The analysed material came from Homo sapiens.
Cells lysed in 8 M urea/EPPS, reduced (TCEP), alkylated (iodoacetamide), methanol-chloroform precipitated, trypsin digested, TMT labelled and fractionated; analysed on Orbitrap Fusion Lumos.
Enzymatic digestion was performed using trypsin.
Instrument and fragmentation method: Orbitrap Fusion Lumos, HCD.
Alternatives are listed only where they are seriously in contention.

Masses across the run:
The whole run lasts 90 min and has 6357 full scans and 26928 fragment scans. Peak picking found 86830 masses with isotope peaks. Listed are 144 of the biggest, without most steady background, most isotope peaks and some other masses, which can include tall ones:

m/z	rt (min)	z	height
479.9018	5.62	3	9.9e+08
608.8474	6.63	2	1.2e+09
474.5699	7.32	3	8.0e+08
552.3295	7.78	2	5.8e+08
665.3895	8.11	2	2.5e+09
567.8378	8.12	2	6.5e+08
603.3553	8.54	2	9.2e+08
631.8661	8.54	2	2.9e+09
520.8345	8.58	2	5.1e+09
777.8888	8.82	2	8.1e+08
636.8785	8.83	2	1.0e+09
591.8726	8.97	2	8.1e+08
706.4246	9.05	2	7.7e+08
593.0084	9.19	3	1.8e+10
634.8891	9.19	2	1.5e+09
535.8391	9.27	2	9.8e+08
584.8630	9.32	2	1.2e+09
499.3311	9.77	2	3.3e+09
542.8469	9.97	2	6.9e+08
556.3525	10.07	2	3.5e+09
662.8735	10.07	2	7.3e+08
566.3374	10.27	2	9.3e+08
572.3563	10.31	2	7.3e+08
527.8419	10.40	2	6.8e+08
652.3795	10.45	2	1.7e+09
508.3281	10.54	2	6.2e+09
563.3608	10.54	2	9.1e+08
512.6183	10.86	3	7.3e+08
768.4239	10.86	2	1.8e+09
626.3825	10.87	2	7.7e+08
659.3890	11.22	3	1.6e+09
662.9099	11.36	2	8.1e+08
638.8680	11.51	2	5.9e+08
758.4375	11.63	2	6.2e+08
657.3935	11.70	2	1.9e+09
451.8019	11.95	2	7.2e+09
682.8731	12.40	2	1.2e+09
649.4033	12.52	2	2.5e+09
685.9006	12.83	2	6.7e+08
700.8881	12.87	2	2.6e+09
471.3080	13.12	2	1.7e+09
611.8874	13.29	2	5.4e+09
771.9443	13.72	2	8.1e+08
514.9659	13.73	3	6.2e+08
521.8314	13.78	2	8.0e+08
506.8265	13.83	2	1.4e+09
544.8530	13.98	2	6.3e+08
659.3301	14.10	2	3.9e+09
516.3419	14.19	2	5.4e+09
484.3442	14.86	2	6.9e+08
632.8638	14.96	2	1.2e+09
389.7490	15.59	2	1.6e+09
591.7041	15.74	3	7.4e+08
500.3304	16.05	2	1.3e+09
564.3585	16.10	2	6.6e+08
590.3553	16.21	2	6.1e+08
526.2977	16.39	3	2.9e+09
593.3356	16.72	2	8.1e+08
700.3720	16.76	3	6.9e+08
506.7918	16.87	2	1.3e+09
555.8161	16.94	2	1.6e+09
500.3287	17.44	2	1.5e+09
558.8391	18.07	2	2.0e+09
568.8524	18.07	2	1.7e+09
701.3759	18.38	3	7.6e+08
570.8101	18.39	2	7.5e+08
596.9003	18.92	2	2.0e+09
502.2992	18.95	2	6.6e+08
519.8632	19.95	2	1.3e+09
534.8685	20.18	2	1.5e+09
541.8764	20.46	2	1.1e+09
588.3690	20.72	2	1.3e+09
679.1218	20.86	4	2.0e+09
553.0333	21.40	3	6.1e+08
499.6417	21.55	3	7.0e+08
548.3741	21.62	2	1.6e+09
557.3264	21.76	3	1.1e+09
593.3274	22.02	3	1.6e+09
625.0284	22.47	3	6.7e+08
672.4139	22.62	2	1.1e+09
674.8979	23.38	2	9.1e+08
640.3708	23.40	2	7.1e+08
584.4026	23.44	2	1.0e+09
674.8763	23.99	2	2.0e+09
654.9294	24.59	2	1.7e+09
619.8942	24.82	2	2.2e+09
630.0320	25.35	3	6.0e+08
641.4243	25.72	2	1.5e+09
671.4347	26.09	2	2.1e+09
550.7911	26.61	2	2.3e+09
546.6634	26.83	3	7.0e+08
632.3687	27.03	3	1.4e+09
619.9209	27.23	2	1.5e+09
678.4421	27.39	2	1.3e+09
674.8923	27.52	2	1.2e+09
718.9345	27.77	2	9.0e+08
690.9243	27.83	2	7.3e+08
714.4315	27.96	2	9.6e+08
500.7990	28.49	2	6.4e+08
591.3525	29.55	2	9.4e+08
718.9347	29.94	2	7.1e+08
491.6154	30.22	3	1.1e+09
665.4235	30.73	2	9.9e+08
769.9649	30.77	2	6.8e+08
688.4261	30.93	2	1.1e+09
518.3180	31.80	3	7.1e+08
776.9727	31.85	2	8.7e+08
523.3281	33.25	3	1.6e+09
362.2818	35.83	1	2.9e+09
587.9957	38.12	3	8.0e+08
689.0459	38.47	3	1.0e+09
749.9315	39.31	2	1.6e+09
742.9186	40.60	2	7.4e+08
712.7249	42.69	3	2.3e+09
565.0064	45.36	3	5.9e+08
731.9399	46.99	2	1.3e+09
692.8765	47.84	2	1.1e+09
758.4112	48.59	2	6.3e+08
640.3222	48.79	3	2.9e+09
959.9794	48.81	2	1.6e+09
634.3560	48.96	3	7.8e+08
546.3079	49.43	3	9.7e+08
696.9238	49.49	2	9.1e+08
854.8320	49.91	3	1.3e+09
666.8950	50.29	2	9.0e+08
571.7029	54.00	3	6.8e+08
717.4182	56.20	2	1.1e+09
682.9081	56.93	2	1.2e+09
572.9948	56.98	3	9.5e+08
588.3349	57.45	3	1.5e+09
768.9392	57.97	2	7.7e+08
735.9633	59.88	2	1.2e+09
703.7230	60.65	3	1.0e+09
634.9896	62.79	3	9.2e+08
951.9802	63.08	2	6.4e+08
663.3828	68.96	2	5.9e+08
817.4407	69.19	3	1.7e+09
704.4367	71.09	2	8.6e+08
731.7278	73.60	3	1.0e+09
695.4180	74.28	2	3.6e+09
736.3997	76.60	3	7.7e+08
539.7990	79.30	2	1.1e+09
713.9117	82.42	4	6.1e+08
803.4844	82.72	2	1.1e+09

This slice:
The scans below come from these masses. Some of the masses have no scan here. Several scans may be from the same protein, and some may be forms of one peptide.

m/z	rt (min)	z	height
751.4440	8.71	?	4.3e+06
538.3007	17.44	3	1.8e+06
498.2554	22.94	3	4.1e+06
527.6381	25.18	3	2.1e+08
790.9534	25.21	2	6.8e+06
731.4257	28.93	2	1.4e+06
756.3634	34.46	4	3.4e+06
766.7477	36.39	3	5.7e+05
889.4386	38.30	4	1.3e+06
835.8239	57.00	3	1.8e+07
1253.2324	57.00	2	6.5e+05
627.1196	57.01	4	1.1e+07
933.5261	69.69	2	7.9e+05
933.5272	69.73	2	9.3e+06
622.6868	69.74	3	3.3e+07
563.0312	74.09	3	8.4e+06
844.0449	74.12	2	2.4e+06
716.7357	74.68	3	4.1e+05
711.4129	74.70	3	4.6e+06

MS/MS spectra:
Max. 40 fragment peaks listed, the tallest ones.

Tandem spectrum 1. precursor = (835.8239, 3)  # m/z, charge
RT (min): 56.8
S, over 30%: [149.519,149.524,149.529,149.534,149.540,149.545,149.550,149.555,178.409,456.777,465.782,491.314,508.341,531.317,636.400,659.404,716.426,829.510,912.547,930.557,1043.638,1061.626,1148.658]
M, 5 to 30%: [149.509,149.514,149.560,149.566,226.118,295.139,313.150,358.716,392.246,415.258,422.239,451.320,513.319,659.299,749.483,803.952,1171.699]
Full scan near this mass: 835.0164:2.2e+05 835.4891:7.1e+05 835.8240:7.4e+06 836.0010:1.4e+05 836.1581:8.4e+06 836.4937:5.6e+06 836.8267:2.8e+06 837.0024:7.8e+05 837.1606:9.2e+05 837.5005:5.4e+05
First choice: (tmtpro)-SVPAGLTLQSVSPQSLQGK(tmtpro) (confidence 99%)
Protein: Pleckstrin homology domain-containing family A member 5 (PLEKHA5, Q9HAU0)
Labelled peaks: 451.320 y1+ | 508.341 y2+ | 636.400 y3+ | 749.483 y4+ | 1061.626 y7+ | 531.317 y7++ | 1148.658 y8+ | 392.246 b1+ | 491.314 b2+ | 659.404 b4+ | 716.426 b5+ | 829.510 b6+ | 930.557 b7+ | 1043.638 b8+ | 1171.699 b9+ | 912.547 b7-H2O+ | 226.118 PQ internal | 295.139 SPQ-H2O internal | 313.150 SPQ internal

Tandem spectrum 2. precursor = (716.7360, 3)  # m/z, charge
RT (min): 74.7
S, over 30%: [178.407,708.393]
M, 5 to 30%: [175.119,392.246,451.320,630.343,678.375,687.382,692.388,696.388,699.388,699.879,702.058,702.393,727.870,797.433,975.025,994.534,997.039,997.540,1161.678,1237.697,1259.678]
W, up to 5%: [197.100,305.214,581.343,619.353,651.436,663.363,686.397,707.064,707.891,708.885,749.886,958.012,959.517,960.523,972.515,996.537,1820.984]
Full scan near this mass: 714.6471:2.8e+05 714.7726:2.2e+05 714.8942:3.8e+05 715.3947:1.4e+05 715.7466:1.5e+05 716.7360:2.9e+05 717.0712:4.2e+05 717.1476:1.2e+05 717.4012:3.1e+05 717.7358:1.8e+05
First choice: unknown

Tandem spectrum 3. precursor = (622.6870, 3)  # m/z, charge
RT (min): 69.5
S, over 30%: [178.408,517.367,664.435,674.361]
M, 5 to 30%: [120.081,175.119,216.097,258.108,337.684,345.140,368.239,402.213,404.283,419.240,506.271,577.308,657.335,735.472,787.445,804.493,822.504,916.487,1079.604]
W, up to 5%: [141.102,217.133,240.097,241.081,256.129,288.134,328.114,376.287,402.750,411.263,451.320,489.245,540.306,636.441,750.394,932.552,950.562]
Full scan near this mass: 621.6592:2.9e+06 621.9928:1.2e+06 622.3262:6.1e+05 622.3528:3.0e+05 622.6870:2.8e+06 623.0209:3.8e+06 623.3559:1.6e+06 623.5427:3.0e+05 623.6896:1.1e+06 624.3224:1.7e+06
First choice: (tmtpro)-VLFASQEIPASPFR (confidence 99%)
Protein: Filamin-B (FLNB, O75369)
Labelled peaks: 175.119 y1+ | 419.240 y3+ | 506.271 y4+ | 577.308 y5+ | 674.361 y6+ | 337.684 y6++ | 787.445 y7+ | 916.487 y8+ | 404.283 b1+ | 517.367 b2+ | 664.435 b3+ | 735.472 b4+ | 822.504 b5+ | 950.562 b6+ | 1079.604 b7+ | 402.213 y3-NH3+ | 489.245 y4-NH3+ | 657.335 y6-NH3+ | 804.493 b5-H2O+ | 932.552 b6-H2O+ | 376.287 a1+ | 636.441 a3+ | 216.097 SQ internal | 240.097 QE-H2O internal | 256.129 PAS internal | 258.108 QE internal | 345.140 SQE internal | 120.081 imm(F)

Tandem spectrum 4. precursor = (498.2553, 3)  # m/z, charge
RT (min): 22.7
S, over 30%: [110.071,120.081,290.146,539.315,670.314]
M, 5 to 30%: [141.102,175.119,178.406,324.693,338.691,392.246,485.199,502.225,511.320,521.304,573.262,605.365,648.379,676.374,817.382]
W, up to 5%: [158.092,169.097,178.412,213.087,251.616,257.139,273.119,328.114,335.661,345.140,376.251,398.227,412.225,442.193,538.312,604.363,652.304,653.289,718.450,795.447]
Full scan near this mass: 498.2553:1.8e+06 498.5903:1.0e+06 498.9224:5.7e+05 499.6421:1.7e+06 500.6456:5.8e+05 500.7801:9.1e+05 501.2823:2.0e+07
First choice: (tmtpro)-SFHFPAPDDR (confidence 99%)
Protein: Insulin-like growth factor-binding protein-like 1 (IGFBPL1, Q8WX77)
Labelled peaks: 175.119 y1+ | 290.146 y2+ | 502.225 y4+ | 251.616 y4++ | 573.262 y5+ | 670.314 y6+ | 335.661 y6++ | 817.382 y7+ | 392.246 b1+ | 539.315 b2+ | 676.374 b3+ | 338.691 b3++ | 412.225 b4++ | 158.092 y1-NH3+ | 273.119 y2-NH3+ | 485.199 y4-NH3+ | 652.304 y6-H2O+ | 653.289 y6-NH3+ | 521.304 b2-H2O+ | 511.320 a2+ | 648.379 a3+ | 141.102 PA-CO internal | 169.097 PA internal | 213.087 PD internal | 328.114 PDD internal | 110.071 imm(H) | 120.081 imm(F)

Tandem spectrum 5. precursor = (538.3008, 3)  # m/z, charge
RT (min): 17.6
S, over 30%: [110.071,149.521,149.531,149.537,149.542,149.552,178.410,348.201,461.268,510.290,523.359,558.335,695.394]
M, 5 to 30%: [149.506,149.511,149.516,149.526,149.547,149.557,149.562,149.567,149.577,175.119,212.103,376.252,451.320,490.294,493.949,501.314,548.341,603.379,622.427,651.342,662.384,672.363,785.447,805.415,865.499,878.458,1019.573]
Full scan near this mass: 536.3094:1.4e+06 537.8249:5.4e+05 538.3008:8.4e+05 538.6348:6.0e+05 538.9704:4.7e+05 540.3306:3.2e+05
First choice: (tmtpro)-AW(diox)GPGLHGGIVGR (confidence 90%)
Protein: Filamin-B (FLNB, O75369)
Labelled peaks: 175.119 y1+ | 501.314 y5+ | 558.335 y6+ | 695.394 y7+ | 348.201 y7++ | 865.499 y9+ | 1019.573 y11+ | 510.290 y11++ | 376.252 b1+ | 651.342 b3+ | 805.415 b5+ | 212.103 GPG internal | 110.071 imm(H)

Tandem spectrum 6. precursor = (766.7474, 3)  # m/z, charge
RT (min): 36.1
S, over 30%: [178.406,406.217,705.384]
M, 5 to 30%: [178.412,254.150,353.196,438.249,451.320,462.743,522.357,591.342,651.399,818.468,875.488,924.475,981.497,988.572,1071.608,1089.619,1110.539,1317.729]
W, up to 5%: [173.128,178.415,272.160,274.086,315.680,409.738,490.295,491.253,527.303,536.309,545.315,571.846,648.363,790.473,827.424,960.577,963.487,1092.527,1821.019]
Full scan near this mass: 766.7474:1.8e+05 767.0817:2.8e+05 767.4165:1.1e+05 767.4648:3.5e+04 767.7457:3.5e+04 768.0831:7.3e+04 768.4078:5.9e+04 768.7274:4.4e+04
First choice: (tmtpro)-GAGTGGLGLTVEGP(ox)C(cam)EAK(tmtpro) (confidence 90%)
Protein: Filamin-B (FLNB, O75369) (or a close relative)
Labelled peaks: 451.320 y1+ | 522.357 y2+ | 651.399 y3+ | 406.217 y4++ | 924.475 y5+ | 462.743 y5++ | 981.497 y6+ | 491.253 y6++ | 1110.539 y7+ | 490.295 b3+ | 591.342 b4+ | 648.363 b5+ | 705.384 b6+ | 818.468 b7+ | 875.488 b8+ | 988.572 b9+ | 1089.619 b10+ | 1317.729 b12+ | 963.487 y6-H2O+ | 1092.527 y7-H2O+ | 1071.608 b10-H2O+ | 790.473 a7+ | 960.577 a9+ | 254.150 GLT-H2O internal | 272.160 GLT internal | 274.086 P(ox)C(cam) internal

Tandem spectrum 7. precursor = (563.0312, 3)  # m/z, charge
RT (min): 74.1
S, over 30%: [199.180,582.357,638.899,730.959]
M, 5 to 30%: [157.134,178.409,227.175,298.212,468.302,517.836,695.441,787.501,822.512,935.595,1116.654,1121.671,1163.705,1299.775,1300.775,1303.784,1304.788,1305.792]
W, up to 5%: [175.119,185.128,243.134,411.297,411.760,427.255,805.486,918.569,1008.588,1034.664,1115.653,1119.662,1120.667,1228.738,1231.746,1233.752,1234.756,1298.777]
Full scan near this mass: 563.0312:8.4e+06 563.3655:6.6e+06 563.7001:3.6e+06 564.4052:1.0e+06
First choice: LIALLEVLSQK(tmtpro)R (confidence 99%)
Protein: Filamin-B (FLNB, O75369) (or a close relative)
Labelled peaks: 175.119 y1+ | 822.512 y4+ | 411.760 y4++ | 935.595 y5+ | 468.302 y5++ | 1034.664 y6+ | 517.836 y6++ | 1163.705 y7+ | 582.357 y7++ | 638.899 y8++ | 695.441 y9++ | 730.959 y10++ | 787.501 y11++ | 227.175 b2+ | 298.212 b3+ | 411.297 b4+ | 805.486 y4-NH3+ | 918.569 y5-NH3+ | 199.180 a2+ | 157.134 IA-CO internal | 185.128 IA internal | 243.134 LE internal | 427.255 ALLE internal

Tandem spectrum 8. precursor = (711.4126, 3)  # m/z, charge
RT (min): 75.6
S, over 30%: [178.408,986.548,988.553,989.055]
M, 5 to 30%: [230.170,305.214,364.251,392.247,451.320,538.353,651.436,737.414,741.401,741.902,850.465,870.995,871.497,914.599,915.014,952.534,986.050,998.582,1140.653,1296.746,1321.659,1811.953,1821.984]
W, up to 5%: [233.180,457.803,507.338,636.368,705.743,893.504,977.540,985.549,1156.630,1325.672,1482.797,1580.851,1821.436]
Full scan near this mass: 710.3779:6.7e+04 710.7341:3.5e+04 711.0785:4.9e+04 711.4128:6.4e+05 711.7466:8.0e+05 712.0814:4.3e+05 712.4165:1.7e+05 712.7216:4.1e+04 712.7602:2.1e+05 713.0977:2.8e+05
First choice: (tmtpro)-SPFTVGVAAPLDLSK(tmtpro) with a sodium ion in place of a proton (+21.982 Da); the site is not settled (confidence 90%)
Protein: Filamin-B (FLNB, O75369)
Labelled peaks: 451.320 y1+ | 538.353 y2+ | 651.436 y3+ | 998.582 y6+ | 1140.653 y8+ | 1296.746 y10+ | 870.995 y14++ | 392.247 b1+ | 636.368 b3+ | 737.414 b4+ | 893.504 b6+ | 364.251 a1+ | 705.743 precursor-NH3+++ | 305.214 whole tag | 871.497 y14++ isotope

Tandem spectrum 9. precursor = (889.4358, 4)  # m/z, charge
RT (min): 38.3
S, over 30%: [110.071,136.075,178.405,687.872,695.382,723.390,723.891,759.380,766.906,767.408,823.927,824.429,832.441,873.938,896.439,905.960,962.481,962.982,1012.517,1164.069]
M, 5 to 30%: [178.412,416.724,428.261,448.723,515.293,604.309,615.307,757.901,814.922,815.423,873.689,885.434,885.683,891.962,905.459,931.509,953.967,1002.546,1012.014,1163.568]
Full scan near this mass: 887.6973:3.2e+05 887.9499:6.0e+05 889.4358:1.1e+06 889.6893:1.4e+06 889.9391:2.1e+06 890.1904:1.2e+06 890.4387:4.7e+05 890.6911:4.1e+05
First choice: (tmtpro)-ERPISMINEASNYNVTSDYAVHPM(ox)SPVGR (confidence 90%)
Protein: Pleckstrin homology domain-containing family A member 5 (PLEKHA5, Q9HAU0)
Labelled peaks: 428.261 y4+ | 515.293 y5+ | 759.380 y7+ | 896.439 y8+ | 448.723 y8++ | 615.307 y11++ | 687.872 b9++ | 723.390 b10++ | 766.906 b11++ | 823.927 b12++ | 905.459 b13++ | 962.481 b14++ | 1012.014 b15++ | 1163.568 b18++ | 695.382 y7-CH4SO+ | 832.441 y8-CH4SO+ | 416.724 y8-CH4SO++ | 931.509 y9-CH4SO+ | 1002.546 y10-CH4SO+ | 757.901 b11-H2O++ | 814.922 b12-H2O++ | 953.967 b14-NH3++ | 110.071 imm(H) | 136.075 imm(Y) | 723.891 b10++ isotope | 767.408 b11++ isotope | 815.423 b12-H2O++ isotope | 824.429 b12++ isotope | 905.960 b13++ isotope | 962.982 b14++ isotope | 1012.517 b15++ isotope | 1164.069 b18++ isotope

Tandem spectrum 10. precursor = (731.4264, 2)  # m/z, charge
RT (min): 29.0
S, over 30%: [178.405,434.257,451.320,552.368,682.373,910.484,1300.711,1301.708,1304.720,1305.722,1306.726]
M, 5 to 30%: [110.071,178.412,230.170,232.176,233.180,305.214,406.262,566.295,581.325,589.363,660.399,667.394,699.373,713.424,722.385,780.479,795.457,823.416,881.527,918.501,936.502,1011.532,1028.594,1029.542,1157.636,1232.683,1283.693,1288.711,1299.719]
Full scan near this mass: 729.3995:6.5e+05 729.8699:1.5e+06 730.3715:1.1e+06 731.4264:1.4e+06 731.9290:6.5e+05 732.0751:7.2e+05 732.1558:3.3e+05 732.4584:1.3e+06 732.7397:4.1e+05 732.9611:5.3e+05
First choice: (tmtpro)-EFTIDTK(tmtpro) (confidence 99%)
Protein: Filamin-B (FLNB, O75369)
Labelled peaks: 451.320 y1+ | 552.368 y2+ | 667.394 y3+ | 780.479 y4+ | 881.527 y5+ | 1028.594 y6+ | 434.257 b1+ | 581.325 b2+ | 682.373 b3+ | 795.457 b4+ | 910.484 b5+ | 1011.532 b6+ | 406.262 a1+ | 305.214 whole tag

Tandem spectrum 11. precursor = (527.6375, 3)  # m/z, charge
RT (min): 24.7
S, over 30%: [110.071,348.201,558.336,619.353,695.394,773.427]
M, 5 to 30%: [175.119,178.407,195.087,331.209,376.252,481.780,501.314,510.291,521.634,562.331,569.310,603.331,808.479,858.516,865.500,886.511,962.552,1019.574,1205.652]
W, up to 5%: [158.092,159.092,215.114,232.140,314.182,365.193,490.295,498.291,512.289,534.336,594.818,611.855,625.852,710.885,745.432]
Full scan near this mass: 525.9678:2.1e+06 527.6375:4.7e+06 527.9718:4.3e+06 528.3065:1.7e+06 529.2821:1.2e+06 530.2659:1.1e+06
Against scan 5, this peptide measures about 31.99 Da lighter. Recurring here: that scan's y1+, y5+, y6+, y7+, y7++, y9+, y11+ and y11++. Moved by the same mass: that scan's b3+ to 619.353, b5+ to 773.427.
First choice: (tmtpro)-AWGPGLHGGIVGR (confidence 99%)
Protein: Filamin-B (FLNB, O75369)
Labelled peaks: 175.119 y1+ | 232.140 y2+ | 331.209 y3+ | 501.314 y5+ | 558.336 y6+ | 695.394 y7+ | 348.201 y7++ | 808.479 y8+ | 865.500 y9+ | 962.552 y10+ | 481.780 y10++ | 1019.574 y11+ | 510.291 y11++ | 1205.652 y12+ | 603.331 y12++ | 376.252 b1+ | 562.331 b2+ | 619.353 b3+ | 773.427 b5+ | 886.511 b6+ | 512.289 b7++ | 569.310 b9++ | 625.852 b10++ | 158.092 y1-NH3+ | 215.114 y2-NH3+ | 314.182 y3-NH3+ | 594.818 y12-NH3++ | 534.336 a2+ | 745.432 a5+ | 858.516 a6+ | 521.634 precursor-H2O+++ | 195.087 HG internal | 365.193 GLHG internal | 110.071 imm(H) | 159.092 imm(W)

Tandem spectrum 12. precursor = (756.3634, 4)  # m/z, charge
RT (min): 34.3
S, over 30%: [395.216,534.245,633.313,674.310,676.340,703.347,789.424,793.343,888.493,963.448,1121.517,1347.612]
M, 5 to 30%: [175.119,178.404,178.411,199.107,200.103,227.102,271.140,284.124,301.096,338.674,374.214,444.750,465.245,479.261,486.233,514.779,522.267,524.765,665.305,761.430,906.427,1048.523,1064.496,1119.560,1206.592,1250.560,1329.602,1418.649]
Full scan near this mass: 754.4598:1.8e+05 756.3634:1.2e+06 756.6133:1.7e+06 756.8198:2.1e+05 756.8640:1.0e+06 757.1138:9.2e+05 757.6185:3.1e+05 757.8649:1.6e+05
First choice: (tmtpro)-C(cam)GPGLVC(cam)ASQAAGAAPEGTGLC(cam)VC(cam)AQR (confidence 99%)
Protein: Insulin-like growth factor-binding protein-like 1 (IGFBPL1, Q8WX77)
Labelled peaks: 175.119 y1+ | 374.214 y3+ | 534.245 y4+ | 633.313 y5+ | 793.343 y6+ | 906.427 y7+ | 963.448 y8+ | 1064.496 y9+ | 1121.517 y10+ | 1250.560 y11+ | 1347.612 y12+ | 674.310 y12++ | 1418.649 y13+ | 465.245 b1+ | 522.267 b2+ | 676.340 b4+ | 789.424 b5+ | 888.493 b6+ | 1048.523 b7+ | 1119.560 b8+ | 1206.592 b9+ | 1329.602 y12-H2O+ | 665.305 y12-H2O++ | 761.430 a5+ | 199.107 PE-CO internal | 200.103 QA internal | 227.102 PE internal | 271.140 QAA internal | 284.124 PEG internal

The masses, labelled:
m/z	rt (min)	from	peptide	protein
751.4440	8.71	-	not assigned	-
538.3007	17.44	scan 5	(tmtpro)-AW(diox)GPGLHGGIVGR	FLNB
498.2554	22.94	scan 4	(tmtpro)-SFHFPAPDDR	IGFBPL1
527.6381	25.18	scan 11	(tmtpro)-AWGPGLHGGIVGR	FLNB
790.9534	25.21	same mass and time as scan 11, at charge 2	(tmtpro)-AWGPGLHGGIVGR	FLNB
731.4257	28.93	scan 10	(tmtpro)-EFTIDTK(tmtpro)	FLNB
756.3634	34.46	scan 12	(tmtpro)-C(cam)GPGLVC(cam)ASQAAGAAPEGTGLC(cam)VC(cam)AQR	IGFBPL1
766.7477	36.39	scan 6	(tmtpro)-GAGTGGLGLTVEGP(ox)C(cam)EAK(tmtpro)	FLNB (or a close relative)
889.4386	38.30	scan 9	(tmtpro)-ERPISMINEASNYNVTSDYAVHPM(ox)SPVGR	PLEKHA5
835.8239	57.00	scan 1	(tmtpro)-SVPAGLTLQSVSPQSLQGK(tmtpro)	PLEKHA5
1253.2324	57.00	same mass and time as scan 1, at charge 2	(tmtpro)-SVPAGLTLQSVSPQSLQGK(tmtpro)	PLEKHA5
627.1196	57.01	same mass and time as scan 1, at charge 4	(tmtpro)-SVPAGLTLQSVSPQSLQGK(tmtpro)	PLEKHA5
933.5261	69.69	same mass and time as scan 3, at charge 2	(tmtpro)-VLFASQEIPASPFR	FLNB
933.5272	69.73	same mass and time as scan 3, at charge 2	(tmtpro)-VLFASQEIPASPFR	FLNB
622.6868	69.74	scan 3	(tmtpro)-VLFASQEIPASPFR	FLNB
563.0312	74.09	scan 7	LIALLEVLSQK(tmtpro)R	FLNB (or a close relative)
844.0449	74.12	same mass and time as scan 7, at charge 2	LIALLEVLSQK(tmtpro)R	FLNB (or a close relative)
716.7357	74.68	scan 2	not assigned	-
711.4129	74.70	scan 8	(tmtpro)-SPFTVGVAAPLDLSK(tmtpro) with a sodium ion in place of a proton (+21.982 Da); the site is not settled	FLNB

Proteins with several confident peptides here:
- Scans 1 and 9: 2 peptides of Pleckstrin homology domain-containing family A member 5 (PLEKHA5, Q9HAU0). These scans cover residues 116-144 and 596-614 of its 1116 residues.
- Scans 3, 5, 6, 7, 8, 10 and 11: 6 peptides of Filamin-B (FLNB, O75369). These scans cover residues 50-61, 554-566, 823-836, 932-946 and 1060-1084 of its 2602 residues. 2 of the peptides could also come from a close relative.
- Scans 4 and 12: 2 peptides of Insulin-like growth factor-binding protein-like 1 (IGFBPL1, Q8WX77). These scans cover residues 85-111 and 268-277 of its 278 residues.